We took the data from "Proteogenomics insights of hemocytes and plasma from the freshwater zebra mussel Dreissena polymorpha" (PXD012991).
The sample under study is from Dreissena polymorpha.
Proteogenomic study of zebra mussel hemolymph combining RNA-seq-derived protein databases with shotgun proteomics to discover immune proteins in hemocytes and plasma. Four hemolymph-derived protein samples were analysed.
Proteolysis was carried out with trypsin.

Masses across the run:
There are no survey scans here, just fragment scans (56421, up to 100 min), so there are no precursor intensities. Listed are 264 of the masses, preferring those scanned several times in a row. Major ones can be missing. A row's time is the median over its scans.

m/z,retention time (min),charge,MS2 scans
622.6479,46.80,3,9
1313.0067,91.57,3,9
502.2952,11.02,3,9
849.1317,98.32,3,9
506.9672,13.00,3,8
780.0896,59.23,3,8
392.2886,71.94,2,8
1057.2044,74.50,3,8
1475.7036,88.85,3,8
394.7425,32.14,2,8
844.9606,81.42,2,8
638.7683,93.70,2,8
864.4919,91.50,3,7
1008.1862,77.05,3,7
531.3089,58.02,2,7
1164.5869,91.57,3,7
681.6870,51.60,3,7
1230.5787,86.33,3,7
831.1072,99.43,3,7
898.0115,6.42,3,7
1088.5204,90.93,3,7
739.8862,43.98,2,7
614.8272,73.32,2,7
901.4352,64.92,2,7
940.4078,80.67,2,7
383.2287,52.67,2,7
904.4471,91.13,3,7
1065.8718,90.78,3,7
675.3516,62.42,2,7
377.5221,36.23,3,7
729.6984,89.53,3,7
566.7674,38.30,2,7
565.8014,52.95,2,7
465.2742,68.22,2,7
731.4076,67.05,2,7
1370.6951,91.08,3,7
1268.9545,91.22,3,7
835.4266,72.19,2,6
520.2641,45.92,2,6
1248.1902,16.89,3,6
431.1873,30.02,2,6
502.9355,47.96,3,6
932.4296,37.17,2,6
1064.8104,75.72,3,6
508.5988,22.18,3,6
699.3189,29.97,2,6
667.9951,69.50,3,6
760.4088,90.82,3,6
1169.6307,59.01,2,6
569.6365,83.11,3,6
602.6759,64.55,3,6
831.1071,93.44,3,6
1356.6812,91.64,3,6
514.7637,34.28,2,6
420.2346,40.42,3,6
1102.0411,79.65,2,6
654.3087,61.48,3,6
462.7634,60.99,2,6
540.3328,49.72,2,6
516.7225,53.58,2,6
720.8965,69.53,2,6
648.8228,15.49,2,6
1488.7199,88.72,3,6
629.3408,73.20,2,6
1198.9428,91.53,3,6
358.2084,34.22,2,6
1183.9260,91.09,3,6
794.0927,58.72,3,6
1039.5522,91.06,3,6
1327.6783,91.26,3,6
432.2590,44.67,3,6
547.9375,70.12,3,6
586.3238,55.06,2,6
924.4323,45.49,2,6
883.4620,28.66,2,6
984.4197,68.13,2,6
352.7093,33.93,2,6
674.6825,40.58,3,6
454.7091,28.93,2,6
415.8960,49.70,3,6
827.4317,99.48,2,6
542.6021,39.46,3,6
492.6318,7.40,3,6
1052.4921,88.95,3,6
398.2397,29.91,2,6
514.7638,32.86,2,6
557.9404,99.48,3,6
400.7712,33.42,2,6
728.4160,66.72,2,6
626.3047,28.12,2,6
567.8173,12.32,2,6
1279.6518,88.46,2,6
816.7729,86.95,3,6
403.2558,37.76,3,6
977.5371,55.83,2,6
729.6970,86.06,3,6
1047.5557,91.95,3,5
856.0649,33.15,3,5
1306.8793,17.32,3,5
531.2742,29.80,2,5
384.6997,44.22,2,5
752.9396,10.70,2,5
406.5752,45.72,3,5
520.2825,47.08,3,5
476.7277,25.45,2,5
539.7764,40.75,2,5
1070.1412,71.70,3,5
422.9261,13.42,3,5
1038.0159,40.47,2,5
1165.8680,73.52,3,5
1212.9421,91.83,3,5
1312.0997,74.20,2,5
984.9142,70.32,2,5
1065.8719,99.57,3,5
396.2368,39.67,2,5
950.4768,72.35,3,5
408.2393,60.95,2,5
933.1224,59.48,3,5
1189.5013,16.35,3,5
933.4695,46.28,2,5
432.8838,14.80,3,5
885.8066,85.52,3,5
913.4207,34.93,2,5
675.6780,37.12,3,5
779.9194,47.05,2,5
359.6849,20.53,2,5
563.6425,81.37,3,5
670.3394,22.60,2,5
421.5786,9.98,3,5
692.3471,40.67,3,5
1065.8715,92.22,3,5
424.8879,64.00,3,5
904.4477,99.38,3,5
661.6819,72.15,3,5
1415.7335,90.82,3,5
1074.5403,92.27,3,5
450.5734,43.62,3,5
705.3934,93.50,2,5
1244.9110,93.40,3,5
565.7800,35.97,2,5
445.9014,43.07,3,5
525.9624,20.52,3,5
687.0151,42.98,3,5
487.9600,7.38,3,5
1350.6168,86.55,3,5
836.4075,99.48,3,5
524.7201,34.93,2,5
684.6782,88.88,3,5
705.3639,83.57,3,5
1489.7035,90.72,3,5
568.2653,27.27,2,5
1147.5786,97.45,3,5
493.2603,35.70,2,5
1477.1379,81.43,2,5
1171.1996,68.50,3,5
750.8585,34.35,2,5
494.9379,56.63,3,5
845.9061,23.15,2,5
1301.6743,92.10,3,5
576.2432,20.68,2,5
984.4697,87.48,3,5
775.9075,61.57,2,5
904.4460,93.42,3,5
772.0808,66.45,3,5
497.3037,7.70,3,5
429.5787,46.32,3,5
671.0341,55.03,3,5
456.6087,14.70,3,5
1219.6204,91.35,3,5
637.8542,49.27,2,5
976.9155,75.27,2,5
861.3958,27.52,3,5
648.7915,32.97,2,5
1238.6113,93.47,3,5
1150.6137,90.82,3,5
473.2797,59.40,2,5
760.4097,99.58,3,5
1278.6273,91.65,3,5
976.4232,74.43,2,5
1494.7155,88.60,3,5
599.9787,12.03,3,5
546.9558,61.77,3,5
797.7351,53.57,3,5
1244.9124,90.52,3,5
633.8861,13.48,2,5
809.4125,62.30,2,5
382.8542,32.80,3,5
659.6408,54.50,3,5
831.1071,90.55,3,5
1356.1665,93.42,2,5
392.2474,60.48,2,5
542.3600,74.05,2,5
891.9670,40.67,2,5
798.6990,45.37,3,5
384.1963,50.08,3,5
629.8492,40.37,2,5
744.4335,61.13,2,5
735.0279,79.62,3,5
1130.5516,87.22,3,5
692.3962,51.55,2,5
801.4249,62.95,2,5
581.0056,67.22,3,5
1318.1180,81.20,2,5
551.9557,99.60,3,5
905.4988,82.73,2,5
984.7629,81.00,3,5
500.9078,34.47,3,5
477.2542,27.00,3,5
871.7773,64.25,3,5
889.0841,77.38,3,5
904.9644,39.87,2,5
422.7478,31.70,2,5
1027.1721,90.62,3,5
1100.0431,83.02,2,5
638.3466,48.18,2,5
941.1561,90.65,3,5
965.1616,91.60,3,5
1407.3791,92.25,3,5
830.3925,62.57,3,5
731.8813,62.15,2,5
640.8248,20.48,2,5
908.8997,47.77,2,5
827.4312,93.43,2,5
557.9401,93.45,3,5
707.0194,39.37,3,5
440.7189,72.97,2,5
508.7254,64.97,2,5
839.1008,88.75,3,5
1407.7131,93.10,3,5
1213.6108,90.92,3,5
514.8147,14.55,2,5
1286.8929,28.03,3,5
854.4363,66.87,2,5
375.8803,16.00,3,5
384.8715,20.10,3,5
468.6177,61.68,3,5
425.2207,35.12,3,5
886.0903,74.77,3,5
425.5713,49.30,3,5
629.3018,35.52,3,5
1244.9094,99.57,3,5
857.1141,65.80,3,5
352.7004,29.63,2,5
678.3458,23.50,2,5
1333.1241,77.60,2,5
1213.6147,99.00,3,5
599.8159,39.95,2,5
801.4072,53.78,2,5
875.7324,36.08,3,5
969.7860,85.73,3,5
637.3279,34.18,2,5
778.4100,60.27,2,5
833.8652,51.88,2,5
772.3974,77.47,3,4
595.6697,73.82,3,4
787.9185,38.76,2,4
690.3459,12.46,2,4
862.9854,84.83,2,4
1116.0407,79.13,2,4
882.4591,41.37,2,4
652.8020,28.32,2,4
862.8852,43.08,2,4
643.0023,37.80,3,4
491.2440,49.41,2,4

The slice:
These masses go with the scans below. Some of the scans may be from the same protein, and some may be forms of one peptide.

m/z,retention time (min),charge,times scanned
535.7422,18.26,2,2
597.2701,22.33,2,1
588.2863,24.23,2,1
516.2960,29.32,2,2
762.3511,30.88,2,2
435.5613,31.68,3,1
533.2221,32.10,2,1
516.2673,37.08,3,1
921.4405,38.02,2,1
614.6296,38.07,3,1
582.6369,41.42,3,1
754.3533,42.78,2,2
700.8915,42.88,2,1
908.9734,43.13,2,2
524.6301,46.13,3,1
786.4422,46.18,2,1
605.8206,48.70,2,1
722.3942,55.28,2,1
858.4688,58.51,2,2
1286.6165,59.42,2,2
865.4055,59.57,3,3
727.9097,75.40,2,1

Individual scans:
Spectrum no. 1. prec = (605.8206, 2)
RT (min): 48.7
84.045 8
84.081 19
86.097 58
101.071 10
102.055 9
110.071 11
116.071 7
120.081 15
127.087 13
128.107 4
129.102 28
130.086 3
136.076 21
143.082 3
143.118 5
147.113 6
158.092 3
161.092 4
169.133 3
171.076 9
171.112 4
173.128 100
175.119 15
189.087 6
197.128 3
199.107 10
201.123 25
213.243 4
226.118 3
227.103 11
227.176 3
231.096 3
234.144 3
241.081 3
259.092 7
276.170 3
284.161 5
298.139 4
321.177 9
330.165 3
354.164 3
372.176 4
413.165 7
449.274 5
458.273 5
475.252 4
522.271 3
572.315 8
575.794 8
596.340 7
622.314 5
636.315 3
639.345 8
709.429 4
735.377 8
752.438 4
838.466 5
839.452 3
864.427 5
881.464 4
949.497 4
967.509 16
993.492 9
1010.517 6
Fragment annotation: -
Candidates, best first: no peptide assigned

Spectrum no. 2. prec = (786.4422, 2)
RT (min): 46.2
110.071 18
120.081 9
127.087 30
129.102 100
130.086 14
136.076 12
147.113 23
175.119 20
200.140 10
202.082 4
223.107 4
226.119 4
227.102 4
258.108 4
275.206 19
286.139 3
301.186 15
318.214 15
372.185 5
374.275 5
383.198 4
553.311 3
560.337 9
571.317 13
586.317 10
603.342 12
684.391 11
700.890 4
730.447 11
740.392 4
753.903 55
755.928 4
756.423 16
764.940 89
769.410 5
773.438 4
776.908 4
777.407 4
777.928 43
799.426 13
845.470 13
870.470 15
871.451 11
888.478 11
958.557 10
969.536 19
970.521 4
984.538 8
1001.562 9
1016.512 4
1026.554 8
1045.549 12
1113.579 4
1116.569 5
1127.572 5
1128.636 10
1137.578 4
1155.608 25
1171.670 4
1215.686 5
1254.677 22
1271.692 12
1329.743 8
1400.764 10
Fragment annotation: {"147.11": "y(1)", "318.21": "y(2)", "603.34": "y(5)", "773.44": "y(7)", "888.48": "y(8)", "1001.56": "y(9)", "1171.67": "y(11)", "200.14": "b(2)", "571.32": "b(6)", "684.39": "b(7)", "799.43": "b(8)", "870.47": "b(9)", "969.54": "b(10)", "1026.55": "b(11)", "1155.61": "b(12)", "1254.68": "b(13)", "129.10": "y(1)-H2O", "130.09": "y(1)-NH3", "301.19": "y(2)-NH3", "586.32": "y(5)-NH3", "756.42": "y(7)-NH3", "871.45": "y(8)-NH3", "984.54": "y(9)-NH3", "383.20": "b(4)-H2O", "553.31": "b(6)-H2O", "1137.58": "b(12)-H2O", "777.93": "parent-NH3(2+)", "286.14": "internal-DAV", "372.19": "internal-NSGL"}
Candidates, best first: {"KANSGLIDAVGEVK(carb)K": "90%"}
Protein: Vinculin (DPMN_012852, A0A9D4N7T8)

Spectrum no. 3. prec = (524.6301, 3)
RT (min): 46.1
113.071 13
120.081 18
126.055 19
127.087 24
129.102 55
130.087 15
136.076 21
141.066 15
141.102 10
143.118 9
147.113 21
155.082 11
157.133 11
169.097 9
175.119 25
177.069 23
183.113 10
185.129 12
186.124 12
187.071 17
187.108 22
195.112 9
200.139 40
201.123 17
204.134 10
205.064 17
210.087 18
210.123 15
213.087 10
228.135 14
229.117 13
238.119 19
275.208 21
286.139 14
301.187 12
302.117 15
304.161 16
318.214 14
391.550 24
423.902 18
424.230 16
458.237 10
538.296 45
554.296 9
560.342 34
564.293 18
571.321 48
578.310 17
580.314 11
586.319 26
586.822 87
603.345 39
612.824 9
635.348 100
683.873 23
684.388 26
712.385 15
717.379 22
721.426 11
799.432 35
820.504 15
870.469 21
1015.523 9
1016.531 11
Same neutral mass as scan 2, in a different charge state and at about the same time. Recurring here: that scan's b(2), b(6), b(8), b(9), y(1), y(2) and y(5).
Fragment annotation: {"147.11": "y(1)", "318.21": "y(2)", "603.35": "y(5)", "200.14": "b(2)", "458.24": "b(5)", "571.32": "b(6)", "799.43": "b(8)", "870.47": "b(9)", "578.31": "b(12)(2+)", "129.10": "y(1)-H2O", "130.09": "y(1)-NH3", "301.19": "y(2)-NH3", "586.32": "y(5)-NH3", "183.11": "b(2)-NH3", "554.30": "b(6)-NH3", "228.14": "internal-AVG", "286.14": "internal-DAV"}
Candidates, best first: {"KANSGLIDAVGEVK(carb)K": "90%"}
Protein: Vinculin (DPMN_012852, A0A9D4N7T8)

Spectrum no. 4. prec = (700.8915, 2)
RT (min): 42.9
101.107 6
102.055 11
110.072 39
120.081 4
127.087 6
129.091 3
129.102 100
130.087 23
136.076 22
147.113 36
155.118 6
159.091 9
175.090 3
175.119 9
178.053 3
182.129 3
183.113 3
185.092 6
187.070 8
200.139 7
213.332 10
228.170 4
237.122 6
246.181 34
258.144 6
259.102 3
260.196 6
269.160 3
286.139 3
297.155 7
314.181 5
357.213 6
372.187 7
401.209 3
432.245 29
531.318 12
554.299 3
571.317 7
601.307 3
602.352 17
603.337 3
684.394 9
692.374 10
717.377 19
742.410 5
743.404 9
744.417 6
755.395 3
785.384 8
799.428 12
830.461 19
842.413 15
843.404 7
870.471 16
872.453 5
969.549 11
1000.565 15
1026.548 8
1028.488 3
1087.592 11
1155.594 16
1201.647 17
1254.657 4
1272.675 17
Relative to scan 3, the neutral mass is about 171.10 Da lighter. The peaks in common include that scan's b(2), b(6), b(8), b(9) and y(1). Moved by the same mass: that scan's y(5) to 432.25 (y(4) here).
Fragment annotation: {"147.11": "y(1)", "246.18": "y(2)", "432.25": "y(4)", "531.32": "y(5)", "602.35": "y(6)", "717.38": "y(7)", "830.46": "y(8)", "1000.57": "y(10)", "1087.59": "y(11)", "1201.65": "y(12)", "1272.68": "y(13)", "200.14": "b(2)", "314.18": "b(3)", "401.21": "b(4)", "571.32": "b(6)", "684.39": "b(7)", "799.43": "b(8)", "870.47": "b(9)", "969.55": "b(10)", "1026.55": "b(11)", "1155.59": "b(12)", "1254.66": "b(13)", "129.10": "y(1)-H2O", "130.09": "y(1)-NH3", "228.17": "y(2)-H2O", "357.21": "y(3)-H2O", "182.13": "b(2)-H2O", "183.11": "b(2)-NH3", "297.16": "b(3)-NH3", "554.30": "b(6)-NH3", "101.11": "a(1)", "692.37": "parent-NH3(2+)", "187.07": "internal-DA", "258.14": "internal-SGL", "259.10": "internal-NSG", "286.14": "internal-DAV", "372.19": "internal-NSGL", "102.06": "immonium E"}
Candidates, best first: {"KANSGLIDAVGEVK": "99%"}
Protein: Vinculin (DPMN_012852, A0A9D4N7T8)

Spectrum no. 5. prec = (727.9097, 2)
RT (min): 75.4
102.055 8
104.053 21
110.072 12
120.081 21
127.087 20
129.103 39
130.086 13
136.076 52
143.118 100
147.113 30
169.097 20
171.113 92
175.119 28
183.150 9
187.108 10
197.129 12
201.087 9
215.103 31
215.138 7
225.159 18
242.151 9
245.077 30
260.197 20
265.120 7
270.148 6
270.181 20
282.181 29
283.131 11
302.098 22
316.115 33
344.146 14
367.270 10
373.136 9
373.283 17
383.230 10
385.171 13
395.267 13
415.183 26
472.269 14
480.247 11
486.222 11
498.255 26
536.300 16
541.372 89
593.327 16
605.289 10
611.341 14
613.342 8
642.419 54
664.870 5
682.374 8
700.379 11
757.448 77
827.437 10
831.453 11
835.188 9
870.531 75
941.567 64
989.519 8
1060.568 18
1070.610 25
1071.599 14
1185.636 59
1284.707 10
Fragment annotation: {"147.11": "y(1)", "260.20": "y(2)", "373.28": "y(3)", "541.37": "y(5)", "642.42": "y(6)", "757.45": "y(7)", "870.53": "y(8)", "941.57": "y(9)", "1070.61": "y(10)", "1185.64": "y(11)", "593.33": "y(11)(2+)", "1284.71": "y(12)", "171.11": "b(2)", "270.18": "b(3)", "129.10": "y(1)-H2O", "130.09": "y(1)-NH3", "143.12": "a(2)", "169.10": "internal-PA", "187.11": "internal-VD-CO", "201.09": "internal-EA", "215.10": "internal-VD", "245.08": "internal-DE", "282.18": "internal-PAL", "316.12": "internal-DEA", "344.15": "internal-VDE", "383.23": "internal-TPAL", "385.17": "internal-DTPA", "395.27": "internal-PALI", "415.18": "internal-VDEA", "102.06": "immonium E"}
Candidates, best first: {"GLVDEAIDTPALIK": "99%"}
Protein: Vinculin (DPMN_012852, A0A9D4N7T8)

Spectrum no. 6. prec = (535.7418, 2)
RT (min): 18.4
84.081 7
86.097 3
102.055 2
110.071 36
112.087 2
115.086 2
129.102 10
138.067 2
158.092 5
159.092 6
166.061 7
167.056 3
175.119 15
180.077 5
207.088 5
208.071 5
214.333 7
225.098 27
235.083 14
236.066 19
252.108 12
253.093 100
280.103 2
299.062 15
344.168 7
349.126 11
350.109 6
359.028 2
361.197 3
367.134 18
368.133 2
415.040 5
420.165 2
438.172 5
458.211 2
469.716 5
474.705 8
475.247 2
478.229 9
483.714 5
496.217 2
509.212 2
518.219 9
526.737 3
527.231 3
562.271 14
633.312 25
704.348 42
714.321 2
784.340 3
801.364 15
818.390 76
Fragment annotation: {"175.12": "y(1)", "361.20": "y(2)", "475.25": "y(3)", "562.27": "y(4)", "633.31": "y(5)", "704.35": "y(6)", "818.39": "y(7)", "478.23": "y(8)(2+)", "253.09": "b(2)", "367.13": "b(3)", "438.17": "b(4)", "509.21": "b(5)", "158.09": "y(1)-NH3", "344.17": "y(2)-NH3", "458.21": "y(3)-NH3", "801.36": "y(7)-NH3", "469.72": "y(8)-NH3(2+)", "235.08": "b(2)-H2O", "349.13": "b(3)-H2O", "350.11": "b(3)-NH3", "420.17": "b(4)-H2O", "225.10": "a(2)", "526.74": "parent-H2O(2+)", "527.23": "parent-NH3(2+)", "252.11": "internal-HN", "110.07": "immonium H", "112.09": "immonium R-NH3", "159.09": "immonium W"}
Candidates, best first: {"DHNAASNWR": "99%"}
Protein: Vinculin (DPMN_012852, A0A9D4N7T8)

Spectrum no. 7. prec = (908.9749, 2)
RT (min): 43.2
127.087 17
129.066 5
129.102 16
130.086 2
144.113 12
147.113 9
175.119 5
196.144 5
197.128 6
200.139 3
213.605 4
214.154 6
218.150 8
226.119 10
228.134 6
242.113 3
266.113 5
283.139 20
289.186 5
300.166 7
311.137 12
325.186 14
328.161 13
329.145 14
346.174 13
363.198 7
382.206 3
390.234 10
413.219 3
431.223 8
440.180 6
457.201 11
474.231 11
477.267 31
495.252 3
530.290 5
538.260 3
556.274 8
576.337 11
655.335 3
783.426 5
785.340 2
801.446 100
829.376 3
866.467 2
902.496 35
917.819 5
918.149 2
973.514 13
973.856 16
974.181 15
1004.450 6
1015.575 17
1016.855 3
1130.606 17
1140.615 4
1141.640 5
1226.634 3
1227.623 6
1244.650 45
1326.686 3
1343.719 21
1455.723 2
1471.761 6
Fragment annotation: {"147.11": "y(1)", "218.15": "y(2)", "289.19": "y(3)", "390.23": "y(4)", "477.27": "y(5)", "576.34": "y(6)", "801.45": "y(8)", "902.50": "y(9)", "1015.58": "y(10)", "1130.61": "y(11)", "1244.65": "y(12)", "1343.72": "y(13)", "346.17": "b(3)", "474.23": "b(4)", "129.10": "y(1)-H2O", "130.09": "y(1)-NH3", "200.14": "y(2)-H2O", "1226.63": "y(12)-H2O", "1227.62": "y(12)-NH3", "1326.69": "y(13)-NH3", "328.16": "b(3)-H2O", "329.15": "b(3)-NH3", "457.20": "b(4)-NH3", "556.27": "b(5)-NH3", "785.34": "b(7)-NH3", "226.12": "internal-PQ", "228.13": "internal-QV", "300.17": "internal-K(carb)Q", "325.19": "internal-PQV"}
Candidates, best first: {"SSK(carb)QVNDLTPQVSTAAK": "90%"}
Protein: Vinculin (DPMN_012852, A0A9D4N7T8)

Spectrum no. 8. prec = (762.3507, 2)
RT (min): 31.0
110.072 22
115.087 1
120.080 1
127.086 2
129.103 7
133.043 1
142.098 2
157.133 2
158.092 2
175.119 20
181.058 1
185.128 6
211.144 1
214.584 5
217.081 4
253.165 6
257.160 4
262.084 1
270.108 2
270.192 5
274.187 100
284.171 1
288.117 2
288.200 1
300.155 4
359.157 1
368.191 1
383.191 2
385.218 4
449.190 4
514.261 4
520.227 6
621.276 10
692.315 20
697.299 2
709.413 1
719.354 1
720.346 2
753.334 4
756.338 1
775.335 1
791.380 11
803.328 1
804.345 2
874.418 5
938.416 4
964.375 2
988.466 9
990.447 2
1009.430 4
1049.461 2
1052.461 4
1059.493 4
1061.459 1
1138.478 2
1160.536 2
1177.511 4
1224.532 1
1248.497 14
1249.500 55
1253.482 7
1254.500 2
Fragment annotation: {"175.12": "y(1)", "449.19": "y(4)", "520.23": "y(5)", "621.28": "y(6)", "692.32": "y(7)", "791.38": "y(8)", "938.42": "y(9)", "1052.46": "y(10)", "1224.53": "y(12)", "185.13": "b(2)", "300.16": "b(3)", "158.09": "y(1)-NH3", "874.42": "y(9)-CH4SO", "988.47": "y(10)-CH4SO", "1059.49": "y(11)-CH4SO", "697.30": "y(14)-NH3(2+)", "383.19": "b(4)-H2O", "157.13": "a(2)", "270.11": "internal-ADT-H2O", "288.12": "internal-ADT", "359.16": "internal-ADTA", "133.04": "immonium C(cam)"}
Candidates, best first: {"LADTANM(ox)VATAGGC(cam)R": "99%"}
Protein: Vinculin (DPMN_012852, A0A9D4N7T8)

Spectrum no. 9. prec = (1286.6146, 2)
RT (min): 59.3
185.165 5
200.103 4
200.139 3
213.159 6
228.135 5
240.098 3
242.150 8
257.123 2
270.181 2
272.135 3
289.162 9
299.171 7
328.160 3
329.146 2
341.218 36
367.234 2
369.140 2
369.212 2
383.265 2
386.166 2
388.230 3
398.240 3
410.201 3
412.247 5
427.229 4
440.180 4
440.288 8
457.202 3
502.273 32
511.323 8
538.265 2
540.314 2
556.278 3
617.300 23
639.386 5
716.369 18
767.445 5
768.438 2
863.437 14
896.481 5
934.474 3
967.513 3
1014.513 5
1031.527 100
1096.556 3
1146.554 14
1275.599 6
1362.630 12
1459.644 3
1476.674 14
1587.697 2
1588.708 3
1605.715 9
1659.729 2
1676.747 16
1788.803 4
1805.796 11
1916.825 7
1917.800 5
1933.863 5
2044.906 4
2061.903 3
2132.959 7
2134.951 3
Fragment annotation: {"289.16": "y(2)", "388.23": "y(3)", "502.27": "y(4)", "617.30": "y(5)", "716.37": "y(6)", "863.44": "y(7)", "934.47": "y(8)", "1031.53": "y(9)", "1146.55": "y(10)", "1275.60": "y(11)", "1362.63": "y(12)", "1476.67": "y(13)", "1605.72": "y(14)", "1676.75": "y(15)", "1805.80": "y(16)", "1933.86": "y(17)", "2061.90": "y(18)", "2132.96": "y(19)", "213.16": "b(2)", "341.22": "b(3)", "440.29": "b(4)", "511.32": "b(5)", "639.39": "b(6)", "767.45": "b(7)", "896.48": "b(8)", "967.51": "b(9)", "1096.56": "b(10)", "272.14": "y(2)-NH3", "1459.64": "y(13)-NH3", "1587.70": "y(14)-H2O", "1659.73": "y(15)-NH3", "1916.83": "y(17)-NH3", "185.17": "a(2)", "200.10": "internal-AQ", "200.14": "internal-QV-CO", "228.14": "internal-QV", "242.15": "internal-LQ", "257.12": "internal-QQ", "299.17": "internal-QVA", "328.16": "internal-AQQ", "329.15": "internal-QEA", "386.17": "internal-QQE", "427.23": "internal-QVAQ", "457.20": "internal-AQQE", "1588.71": "y(14)-H2O M+1"}
Candidates, best first: {"VLQVAQQEAENSEDPAFVDNVNR": "99%"}
Protein: Vinculin (DPMN_012852, A0A9D4N7T8)

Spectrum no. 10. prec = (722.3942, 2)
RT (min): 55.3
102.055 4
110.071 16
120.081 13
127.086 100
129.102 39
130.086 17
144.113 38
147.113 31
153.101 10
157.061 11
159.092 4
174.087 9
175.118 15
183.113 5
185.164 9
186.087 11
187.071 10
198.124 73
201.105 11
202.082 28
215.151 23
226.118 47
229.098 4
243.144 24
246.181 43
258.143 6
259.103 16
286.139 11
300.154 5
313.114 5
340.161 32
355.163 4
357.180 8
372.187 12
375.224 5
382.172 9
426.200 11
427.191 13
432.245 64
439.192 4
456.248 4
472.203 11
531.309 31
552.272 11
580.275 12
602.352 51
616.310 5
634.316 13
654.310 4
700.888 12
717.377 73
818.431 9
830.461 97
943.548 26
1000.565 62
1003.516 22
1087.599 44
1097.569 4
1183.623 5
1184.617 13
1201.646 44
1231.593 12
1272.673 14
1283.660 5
Against scan 4, this peptide measures about 43.01 Da heavier. Shared peaks include that scan's y(5), y(6), y(7), y(8), y(10), y(11), y(12) and y(13). Shifted by that mass: that scan's b(2) to 243.14.
Fragment annotation: {"147.11": "y(1)", "246.18": "y(2)", "375.22": "y(3)", "432.25": "y(4)", "531.31": "y(5)", "602.35": "y(6)", "717.38": "y(7)", "830.46": "y(8)", "943.55": "y(9)", "1000.57": "y(10)", "1087.60": "y(11)", "1201.65": "y(12)", "1272.67": "y(13)", "243.14": "b(2)", "129.10": "y(1)-H2O", "130.09": "y(1)-NH3", "1183.62": "y(12)-H2O", "1184.62": "y(12)-NH3", "226.12": "b(2)-NH3", "340.16": "b(3)-NH3", "427.19": "b(4)-NH3", "144.11": "a(1)", "215.15": "a(2)", "174.09": "internal-NS-CO", "186.09": "internal-AN", "187.07": "internal-DA", "202.08": "internal-NS", "258.14": "internal-SGL", "259.10": "internal-NSG", "286.14": "internal-DAV", "300.15": "internal-IDA", "372.19": "internal-NSGL", "102.06": "immonium E"}
Candidates, best first: {"K(carb)ANSGLIDAVGEVK": "85%"}
Protein: Vinculin (DPMN_012852, A0A9D4N7T8)

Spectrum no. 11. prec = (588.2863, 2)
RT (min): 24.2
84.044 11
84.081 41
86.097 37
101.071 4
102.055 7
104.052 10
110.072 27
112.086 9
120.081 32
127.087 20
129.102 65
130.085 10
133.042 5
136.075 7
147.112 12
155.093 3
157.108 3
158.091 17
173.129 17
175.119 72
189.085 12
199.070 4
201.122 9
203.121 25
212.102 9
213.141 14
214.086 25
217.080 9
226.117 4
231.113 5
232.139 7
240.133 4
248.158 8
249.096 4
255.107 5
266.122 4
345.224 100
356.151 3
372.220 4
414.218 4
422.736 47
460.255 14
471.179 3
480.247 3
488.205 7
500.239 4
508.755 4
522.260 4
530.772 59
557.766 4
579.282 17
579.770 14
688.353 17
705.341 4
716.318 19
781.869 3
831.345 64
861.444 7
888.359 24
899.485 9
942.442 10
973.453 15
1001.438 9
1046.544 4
Fragment annotation: {"175.12": "y(1)", "345.22": "y(3)", "460.26": "y(4)", "688.35": "y(6)", "422.74": "y(7)(2+)", "480.25": "y(8)(2+)", "530.77": "y(9)(2+)", "217.08": "b(2)", "488.21": "b(4)", "716.32": "b(6)", "831.35": "b(7)", "888.36": "b(8)", "1001.44": "b(9)", "157.11": "y(1)-H2O", "158.09": "y(1)-NH3", "414.22": "y(7)-NH3(2+)", "522.26": "y(9)-NH3(2+)", "199.07": "b(2)-H2O", "471.18": "b(4)-NH3", "189.09": "a(2)", "973.45": "a(9)", "579.28": "parent-H2O(2+)", "579.77": "parent-NH3(2+)", "84.04": "immonium E-H2O", "86.10": "immonium L/I", "102.06": "immonium E", "112.09": "immonium R-NH3"}
Candidates, best first: {"DTDRVEDGIR": "99%"}
Protein: Vinculin (DPMN_012852, A0A9D4N7T8)

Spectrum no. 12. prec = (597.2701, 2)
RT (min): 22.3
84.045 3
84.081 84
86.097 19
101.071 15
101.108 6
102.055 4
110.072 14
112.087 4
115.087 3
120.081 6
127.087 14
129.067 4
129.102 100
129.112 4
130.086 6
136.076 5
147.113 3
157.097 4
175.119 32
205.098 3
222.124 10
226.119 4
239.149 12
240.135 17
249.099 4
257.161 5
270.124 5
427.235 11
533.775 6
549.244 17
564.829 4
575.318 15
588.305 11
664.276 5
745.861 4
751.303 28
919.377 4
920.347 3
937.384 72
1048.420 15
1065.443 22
Fragment annotation: {"175.12": "y(1)", "549.24": "y(4)", "664.28": "y(5)", "751.30": "y(6)", "937.38": "y(7)", "1065.44": "y(8)", "257.16": "b(2)", "919.38": "y(7)-H2O", "1048.42": "y(8)-NH3", "239.15": "b(2)-H2O", "240.14": "b(2)-NH3", "101.11": "a(1)", "84.05": "immonium E-H2O", "84.08": "immonium K-NH3", "101.07": "immonium Q", "102.06": "immonium E", "112.09": "immonium R-NH3", "129.11": "immonium R"}
Candidates, best first: {"KQWSDNMER": "99%"}
Protein: Vinculin (DPMN_012852, A0A9D4N7T8)

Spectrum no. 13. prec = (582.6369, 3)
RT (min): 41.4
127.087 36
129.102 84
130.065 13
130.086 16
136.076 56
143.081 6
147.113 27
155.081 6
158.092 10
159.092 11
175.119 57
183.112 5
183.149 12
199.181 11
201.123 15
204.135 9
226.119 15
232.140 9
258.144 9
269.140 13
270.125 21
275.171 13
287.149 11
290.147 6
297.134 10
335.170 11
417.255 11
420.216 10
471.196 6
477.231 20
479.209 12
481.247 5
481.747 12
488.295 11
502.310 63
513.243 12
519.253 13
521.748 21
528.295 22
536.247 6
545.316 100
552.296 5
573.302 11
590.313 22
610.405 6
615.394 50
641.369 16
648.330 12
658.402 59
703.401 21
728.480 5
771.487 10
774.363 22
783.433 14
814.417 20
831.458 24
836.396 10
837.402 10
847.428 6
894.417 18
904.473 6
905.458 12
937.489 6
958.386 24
Fragment annotation: {"175.12": "y(1)", "417.26": "y(3)", "488.30": "y(4)", "545.32": "y(5)", "658.40": "y(6)", "771.49": "y(7)", "158.09": "y(1)-NH3", "528.30": "y(5)-NH3", "641.37": "y(6)-NH3", "297.13": "b(2)-H2O", "471.20": "b(4)-H2O", "958.39": "b(8)-NH3", "479.21": "b(8)-H2O(2+)", "536.25": "b(9)-NH3(2+)", "287.15": "a(2)", "159.09": "immonium W"}
Candidates, best first: {"QWSSKDNEIIGAAK(carb)R": "40%"}
Protein: Vinculin (DPMN_012852, A0A9D4N7T8), if the peptide is right

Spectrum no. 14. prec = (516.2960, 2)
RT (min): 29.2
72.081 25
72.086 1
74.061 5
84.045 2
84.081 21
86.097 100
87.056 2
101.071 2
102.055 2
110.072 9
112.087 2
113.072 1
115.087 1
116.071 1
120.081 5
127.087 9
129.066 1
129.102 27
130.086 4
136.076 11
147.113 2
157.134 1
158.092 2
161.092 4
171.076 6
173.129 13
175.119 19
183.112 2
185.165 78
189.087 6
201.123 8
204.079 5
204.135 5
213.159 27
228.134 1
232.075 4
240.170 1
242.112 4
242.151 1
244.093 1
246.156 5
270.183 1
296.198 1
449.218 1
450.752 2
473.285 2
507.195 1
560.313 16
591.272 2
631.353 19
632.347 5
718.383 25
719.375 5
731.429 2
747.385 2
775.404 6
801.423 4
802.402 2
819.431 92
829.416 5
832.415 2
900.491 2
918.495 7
Fragment annotation: {"175.12": "y(1)", "246.16": "y(2)", "473.29": "y(4)", "560.31": "y(5)", "631.35": "y(6)", "718.38": "y(7)", "819.43": "y(8)", "918.50": "y(9)", "213.16": "b(2)", "158.09": "y(1)-NH3", "801.42": "y(8)-H2O", "802.40": "y(8)-NH3", "900.49": "y(9)-H2O", "450.75": "y(9)-H2O(2+)", "296.20": "b(3)-H2O", "185.17": "a(2)", "161.09": "internal-TS-CO", "171.08": "internal-TS-H2O", "173.13": "internal-VT-CO", "183.11": "internal-VT-H2O", "189.09": "internal-TS", "201.12": "internal-VT", "228.13": "internal-NI", "72.08": "immonium V", "74.06": "immonium T", "86.10": "immonium L/I", "87.06": "immonium N", "112.09": "immonium R-NH3"}
Candidates, best first: {"IVTSASNIAR": "99%"}
Protein: Vinculin (DPMN_012852, A0A9D4N7T8)

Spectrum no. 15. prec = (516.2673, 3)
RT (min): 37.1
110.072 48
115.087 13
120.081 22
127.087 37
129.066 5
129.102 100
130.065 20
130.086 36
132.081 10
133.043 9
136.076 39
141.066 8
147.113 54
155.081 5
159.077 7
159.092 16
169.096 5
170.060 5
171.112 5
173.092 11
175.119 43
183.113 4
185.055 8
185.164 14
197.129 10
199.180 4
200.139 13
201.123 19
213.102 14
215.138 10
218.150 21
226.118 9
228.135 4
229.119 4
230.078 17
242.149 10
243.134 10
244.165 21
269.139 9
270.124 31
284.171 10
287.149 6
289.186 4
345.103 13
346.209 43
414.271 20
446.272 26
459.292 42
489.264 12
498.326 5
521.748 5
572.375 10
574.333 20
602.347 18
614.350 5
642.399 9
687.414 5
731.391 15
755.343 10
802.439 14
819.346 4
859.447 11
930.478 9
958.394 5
Fragment annotation: {"147.11": "y(1)", "218.15": "y(2)", "289.19": "y(3)", "346.21": "y(4)", "459.29": "y(5)", "572.38": "y(6)", "930.48": "y(9)", "129.10": "y(1)-H2O", "130.09": "y(1)-NH3", "200.14": "y(2)-H2O", "201.12": "y(2)-NH3", "958.39": "b(8)-NH3", "287.15": "a(2)", "242.15": "internal-IGA", "159.09": "immonium W"}
Candidates, best first: {"QWSSKDNEIIGAAK": "99%"}
Protein: Vinculin (DPMN_012852, A0A9D4N7T8)

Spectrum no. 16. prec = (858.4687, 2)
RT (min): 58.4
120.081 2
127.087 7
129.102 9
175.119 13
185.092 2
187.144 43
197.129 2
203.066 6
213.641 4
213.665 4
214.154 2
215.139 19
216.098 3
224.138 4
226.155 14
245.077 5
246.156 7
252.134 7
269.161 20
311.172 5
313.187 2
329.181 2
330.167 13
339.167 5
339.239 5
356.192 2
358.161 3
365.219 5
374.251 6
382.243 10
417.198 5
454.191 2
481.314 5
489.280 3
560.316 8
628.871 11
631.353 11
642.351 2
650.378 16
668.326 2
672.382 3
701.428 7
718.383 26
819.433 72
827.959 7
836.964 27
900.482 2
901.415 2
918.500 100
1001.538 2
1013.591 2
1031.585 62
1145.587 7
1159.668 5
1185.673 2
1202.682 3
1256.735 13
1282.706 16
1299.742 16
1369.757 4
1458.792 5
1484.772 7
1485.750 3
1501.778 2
Relative to scan 14, this peptide measures about 684.35 Da heavier. Shared peaks include that scan's y(1), y(2), y(5), y(6), y(7), y(8) and y(9).
Fragment annotation: {"175.12": "y(1)", "246.16": "y(2)", "560.32": "y(5)", "631.35": "y(6)", "718.38": "y(7)", "819.43": "y(8)", "918.50": "y(9)", "1031.59": "y(10)", "1202.68": "y(11)", "1299.74": "y(12)", "650.38": "y(12)(2+)", "215.14": "b(2)", "330.17": "b(3)", "417.20": "b(4)", "900.48": "y(9)-H2O", "1282.71": "y(12)-NH3", "1369.76": "y(13)-NH3", "1484.77": "y(14)-NH3", "197.13": "b(2)-H2O", "668.33": "b(6)-NH3", "187.14": "a(2)", "185.09": "internal-SP", "203.07": "internal-DS", "269.16": "internal-PK(carb)", "356.19": "internal-SPK(carb)", "382.24": "internal-PK(carb)I", "481.31": "internal-PK(carb)IV"}
Candidates, best first: {"TLDSPK(carb)IVTSASNIAR": "90%"}
Protein: Vinculin (DPMN_012852, A0A9D4N7T8)

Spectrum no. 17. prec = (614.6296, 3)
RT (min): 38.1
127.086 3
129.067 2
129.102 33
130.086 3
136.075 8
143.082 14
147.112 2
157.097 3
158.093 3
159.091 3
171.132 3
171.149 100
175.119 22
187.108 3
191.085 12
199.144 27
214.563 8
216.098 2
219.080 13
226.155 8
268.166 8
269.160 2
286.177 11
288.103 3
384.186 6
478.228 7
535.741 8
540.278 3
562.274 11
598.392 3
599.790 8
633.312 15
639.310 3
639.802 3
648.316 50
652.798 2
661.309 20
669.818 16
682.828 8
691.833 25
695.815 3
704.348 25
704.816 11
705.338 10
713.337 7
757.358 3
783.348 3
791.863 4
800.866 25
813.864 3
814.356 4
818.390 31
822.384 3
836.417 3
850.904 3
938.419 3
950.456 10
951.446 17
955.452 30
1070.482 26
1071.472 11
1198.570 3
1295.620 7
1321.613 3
Fragment annotation: -
Candidates, best first: not identified

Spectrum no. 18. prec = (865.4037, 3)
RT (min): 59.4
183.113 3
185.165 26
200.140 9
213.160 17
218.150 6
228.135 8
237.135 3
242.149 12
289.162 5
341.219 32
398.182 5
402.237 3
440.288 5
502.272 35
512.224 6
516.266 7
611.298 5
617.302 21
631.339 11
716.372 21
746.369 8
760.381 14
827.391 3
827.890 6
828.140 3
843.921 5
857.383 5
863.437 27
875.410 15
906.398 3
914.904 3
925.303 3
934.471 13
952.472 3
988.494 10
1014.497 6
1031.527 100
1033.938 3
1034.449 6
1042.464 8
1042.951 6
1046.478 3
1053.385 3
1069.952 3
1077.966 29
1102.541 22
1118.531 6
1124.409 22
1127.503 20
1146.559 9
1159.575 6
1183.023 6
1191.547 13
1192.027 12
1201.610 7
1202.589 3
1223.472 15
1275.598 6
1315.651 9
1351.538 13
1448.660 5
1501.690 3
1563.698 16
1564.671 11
Compared with scan 9, the neutral mass is about 21.97 Da heavier. Shared peaks include that scan's y(4), y(5), y(6), y(7), y(8), y(9), y(10) and y(11). Shifted by that mass: scan 9's b(10) to 1118.53.
Fragment annotation: {"289.16": "y(2)", "502.27": "y(4)", "617.30": "y(5)", "716.37": "y(6)", "863.44": "y(7)", "934.47": "y(8)", "1031.53": "y(9)", "516.27": "y(9)(2+)", "1146.56": "y(10)", "1275.60": "y(11)", "1042.46": "y(18)(2+)", "1077.97": "y(19)(2+)", "1127.50": "y(20)(2+)", "1191.55": "y(21)(2+)", "213.16": "b(2)", "341.22": "b(3)", "440.29": "b(4)", "1118.53": "b(10)", "1448.66": "b(13)", "1563.70": "b(14)", "1014.50": "y(9)-NH3", "1033.94": "y(18)-NH3(2+)", "1183.02": "y(21)-NH3(2+)", "185.17": "a(2)", "200.14": "internal-QV-CO", "228.14": "internal-QV", "242.15": "internal-LQ", "1034.45": "y(18)-NH3(2+) M+1"}
Candidates, best first: {"VLQVAQQEAENSEDPAFVDNVNR and a sodium ion in place of a proton (+21.982 Da), position not fixed by the fragments": "90%"}
Protein: Vinculin (DPMN_012852, A0A9D4N7T8)

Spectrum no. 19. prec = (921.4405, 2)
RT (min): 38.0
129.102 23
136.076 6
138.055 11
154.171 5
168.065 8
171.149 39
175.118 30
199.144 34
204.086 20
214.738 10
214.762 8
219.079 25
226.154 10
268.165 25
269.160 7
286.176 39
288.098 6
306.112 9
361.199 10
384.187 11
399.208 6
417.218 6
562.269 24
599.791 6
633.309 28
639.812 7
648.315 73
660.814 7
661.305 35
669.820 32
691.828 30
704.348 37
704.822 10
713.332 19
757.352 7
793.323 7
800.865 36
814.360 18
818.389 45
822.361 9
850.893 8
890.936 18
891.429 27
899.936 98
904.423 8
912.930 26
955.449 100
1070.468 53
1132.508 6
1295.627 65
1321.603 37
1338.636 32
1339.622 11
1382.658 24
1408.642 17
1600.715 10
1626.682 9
Compared with scan 6, the neutral mass is about 771.40 Da heavier. Recurring here: scan 6's y(1), y(2), y(4), y(5), y(6) and y(7).
Fragment annotation: {"175.12": "y(1)", "361.20": "y(2)", "562.27": "y(4)", "633.31": "y(5)", "704.35": "y(6)", "818.39": "y(7)", "955.45": "y(8)", "1070.47": "y(9)", "1338.64": "y(11)", "669.82": "y(11)(2+)", "713.33": "y(12)(2+)", "822.36": "y(14)(2+)", "199.14": "b(2)", "286.18": "b(3)", "417.22": "b(4)", "1321.60": "y(11)-NH3", "660.81": "y(11)-H2O(2+)", "661.31": "y(11)-NH3(2+)", "1408.64": "y(12)-NH3", "704.82": "y(12)-NH3(2+)", "1626.68": "y(14)-NH3", "268.17": "b(3)-H2O", "399.21": "b(4)-H2O", "171.15": "a(2)", "912.93": "parent-NH3(2+)", "219.08": "internal-SM", "269.16": "internal-PK(carb)", "306.11": "internal-SMS", "384.19": "internal-PK(carb)D"}
Candidates, best first: {"VVSMSPK(carb)DHNAASNWR": "85%"}
Protein: Vinculin (DPMN_012852, A0A9D4N7T8)

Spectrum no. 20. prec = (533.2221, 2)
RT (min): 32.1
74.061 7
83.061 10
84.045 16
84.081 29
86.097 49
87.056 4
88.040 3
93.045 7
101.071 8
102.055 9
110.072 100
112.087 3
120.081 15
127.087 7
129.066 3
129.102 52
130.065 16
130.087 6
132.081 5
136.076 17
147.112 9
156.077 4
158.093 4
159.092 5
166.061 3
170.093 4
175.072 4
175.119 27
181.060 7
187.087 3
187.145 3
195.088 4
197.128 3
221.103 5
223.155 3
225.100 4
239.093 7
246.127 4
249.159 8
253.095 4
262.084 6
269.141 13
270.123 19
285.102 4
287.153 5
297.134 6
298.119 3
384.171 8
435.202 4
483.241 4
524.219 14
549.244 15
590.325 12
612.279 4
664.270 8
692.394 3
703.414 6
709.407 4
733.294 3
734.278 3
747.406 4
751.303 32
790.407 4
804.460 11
Compared with scan 12, the neutral mass is about 128.10 Da lighter. The peaks in common include that scan's y(1), y(4), y(5) and y(6).
Fragment annotation: {"175.12": "y(1)", "435.20": "y(3)", "549.24": "y(4)", "664.27": "y(5)", "751.30": "y(6)", "158.09": "y(1)-NH3", "733.29": "y(6)-H2O", "734.28": "y(6)-NH3", "297.13": "b(2)-H2O", "298.12": "b(2)-NH3", "101.07": "a(1)", "287.15": "a(2)", "524.22": "parent-H2O(2+)", "84.05": "immonium E-H2O", "87.06": "immonium N", "88.04": "immonium D", "102.06": "immonium E", "112.09": "immonium R-NH3", "159.09": "immonium W"}
Candidates, best first: {"QWSDNMER": "90%"}
Protein: Vinculin (DPMN_012852, A0A9D4N7T8)

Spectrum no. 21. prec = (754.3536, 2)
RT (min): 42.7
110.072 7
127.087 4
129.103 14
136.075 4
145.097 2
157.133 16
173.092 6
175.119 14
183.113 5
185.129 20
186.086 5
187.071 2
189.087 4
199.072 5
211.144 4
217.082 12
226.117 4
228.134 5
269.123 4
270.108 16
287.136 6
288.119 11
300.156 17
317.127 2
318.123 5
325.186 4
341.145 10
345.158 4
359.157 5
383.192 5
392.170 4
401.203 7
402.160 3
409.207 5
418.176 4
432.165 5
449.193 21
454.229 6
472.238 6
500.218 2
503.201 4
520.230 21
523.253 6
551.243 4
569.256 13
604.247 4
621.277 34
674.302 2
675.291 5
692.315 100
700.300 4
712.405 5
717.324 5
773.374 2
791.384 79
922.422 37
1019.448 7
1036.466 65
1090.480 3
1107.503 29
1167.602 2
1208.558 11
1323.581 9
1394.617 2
Compared with scan 8, the neutral mass is about 15.99 Da lighter. Recurring here: scan 8's b(2), b(3), y(1), y(4), y(5), y(6), y(7) and y(8). Moved by the same mass: that scan's y(9) to 922.42, y(10) to 1036.47, y(12) to 1208.56.
Fragment annotation: {"175.12": "y(1)", "392.17": "y(3)", "449.19": "y(4)", "520.23": "y(5)", "621.28": "y(6)", "692.32": "y(7)", "791.38": "y(8)", "922.42": "y(9)", "1036.47": "y(10)", "1107.50": "y(11)", "1208.56": "y(12)", "1323.58": "y(13)", "1394.62": "y(14)", "185.13": "b(2)", "300.16": "b(3)", "401.20": "b(4)", "472.24": "b(5)", "717.32": "b(7)", "318.12": "y(2)-NH3", "432.17": "y(4)-NH3", "503.20": "y(5)-NH3", "604.25": "y(6)-NH3", "674.30": "y(7)-H2O", "675.29": "y(7)-NH3", "773.37": "y(8)-H2O", "1019.45": "y(10)-NH3", "1090.48": "y(11)-NH3", "383.19": "b(4)-H2O", "454.23": "b(5)-H2O", "569.26": "b(6)-NH3", "700.30": "b(7)-NH3", "157.13": "a(2)", "145.10": "internal-TA-CO", "173.09": "internal-TA", "186.09": "internal-AN", "187.07": "internal-AD", "189.09": "internal-DT-CO", "199.07": "internal-DT-H2O", "217.08": "internal-DT", "269.12": "internal-TAN-H2O", "270.11": "internal-ADT-H2O", "287.14": "internal-TAN", "288.12": "internal-ADT", "317.13": "internal-ANM", "345.16": "internal-NMV", "359.16": "internal-ADTA", "402.16": "internal-DTAN", "418.18": "internal-TANM"}
Candidates, best first: {"LADTANMVATAGGC(cam)R": "99%"}
Protein: Vinculin (DPMN_012852, A0A9D4N7T8)

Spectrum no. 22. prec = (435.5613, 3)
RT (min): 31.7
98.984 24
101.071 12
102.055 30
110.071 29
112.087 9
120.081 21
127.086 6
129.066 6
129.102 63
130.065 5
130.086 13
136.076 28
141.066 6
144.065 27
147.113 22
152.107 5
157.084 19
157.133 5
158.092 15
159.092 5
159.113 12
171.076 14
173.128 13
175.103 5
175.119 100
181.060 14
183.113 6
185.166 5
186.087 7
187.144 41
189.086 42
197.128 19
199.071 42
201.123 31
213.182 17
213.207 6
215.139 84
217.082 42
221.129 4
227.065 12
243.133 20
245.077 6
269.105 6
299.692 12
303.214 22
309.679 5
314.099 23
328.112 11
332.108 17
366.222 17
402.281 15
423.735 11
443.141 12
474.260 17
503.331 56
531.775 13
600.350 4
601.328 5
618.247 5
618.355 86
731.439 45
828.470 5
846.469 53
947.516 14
Fragment annotation: {"175.12": "y(1)", "303.21": "y(2)", "402.28": "y(3)", "503.33": "y(4)", "618.36": "y(5)", "309.68": "y(5)(2+)", "731.44": "y(6)", "366.22": "y(6)(2+)", "846.47": "y(7)", "423.74": "y(7)(2+)", "947.52": "y(8)", "474.26": "y(8)(2+)", "531.78": "y(9)(2+)", "243.13": "b(2)", "158.09": "y(1)-NH3", "600.35": "y(5)-H2O", "601.33": "y(5)-NH3", "215.14": "a(2)", "173.13": "internal-TV-CO", "183.11": "internal-TV-H2O", "189.09": "internal-DT-CO", "199.07": "internal-DT-H2O", "201.12": "internal-TV", "217.08": "internal-DT", "227.07": "internal-ED-H2O", "245.08": "internal-ED", "314.10": "internal-DTD-H2O", "332.11": "internal-DTD", "102.06": "immonium E", "112.09": "immonium R-NH3"}
Candidates, best first: {"LEDTDLDTVKR": "75%"}

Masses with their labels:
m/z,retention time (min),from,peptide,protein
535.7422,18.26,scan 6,DHNAASNWR,Vinculin (A0A9D4N7T8)
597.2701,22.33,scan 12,KQWSDNMER,Vinculin (A0A9D4N7T8)
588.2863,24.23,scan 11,DTDRVEDGIR,Vinculin (A0A9D4N7T8)
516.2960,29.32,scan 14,IVTSASNIAR,Vinculin (A0A9D4N7T8)
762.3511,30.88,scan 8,LADTANM(ox)VATAGGC(cam)R,Vinculin (A0A9D4N7T8)
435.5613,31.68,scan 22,LEDTDLDTVKR (uncertain),-
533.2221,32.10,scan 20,QWSDNMER,Vinculin (A0A9D4N7T8)
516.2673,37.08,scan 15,QWSSKDNEIIGAAK,Vinculin (A0A9D4N7T8)
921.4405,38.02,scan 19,VVSMSPK(carb)DHNAASNWR,Vinculin (A0A9D4N7T8)
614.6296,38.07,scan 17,unknown,-
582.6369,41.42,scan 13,QWSSKDNEIIGAAK(carb)R (only a guess),"Vinculin (A0A9D4N7T8), if the peptide is right"
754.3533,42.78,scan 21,LADTANMVATAGGC(cam)R,Vinculin (A0A9D4N7T8)
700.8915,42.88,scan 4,KANSGLIDAVGEVK,Vinculin (A0A9D4N7T8)
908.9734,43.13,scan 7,SSK(carb)QVNDLTPQVSTAAK,Vinculin (A0A9D4N7T8)
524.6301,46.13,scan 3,KANSGLIDAVGEVK(carb)K,Vinculin (A0A9D4N7T8)
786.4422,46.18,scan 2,KANSGLIDAVGEVK(carb)K,Vinculin (A0A9D4N7T8)
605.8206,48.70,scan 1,unknown,-
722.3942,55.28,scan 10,K(carb)ANSGLIDAVGEVK,Vinculin (A0A9D4N7T8)
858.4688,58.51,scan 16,TLDSPK(carb)IVTSASNIAR,Vinculin (A0A9D4N7T8)
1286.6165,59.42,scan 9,VLQVAQQEAENSEDPAFVDNVNR,Vinculin (A0A9D4N7T8)
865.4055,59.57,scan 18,"VLQVAQQEAENSEDPAFVDNVNR, carrying a sodium ion in place of a proton (+21.982 Da) at an undetermined site",Vinculin (A0A9D4N7T8)
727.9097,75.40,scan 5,GLVDEAIDTPALIK,Vinculin (A0A9D4N7T8)

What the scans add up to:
- Scans 2, 3, 4, 5, 6, 7, 8, 9, 10, 11, 12, 14, 15, 16, 18, 19, 20 and 21: 14 peptides of Vinculin (DPMN_012852, A0A9D4N7T8). These scans cover residues 513-527, 538-554, 574-582, 585-598, 607-632, 637-659, 677-707 and 856-869 of its 1009 residues. Scan 13 may belong here too.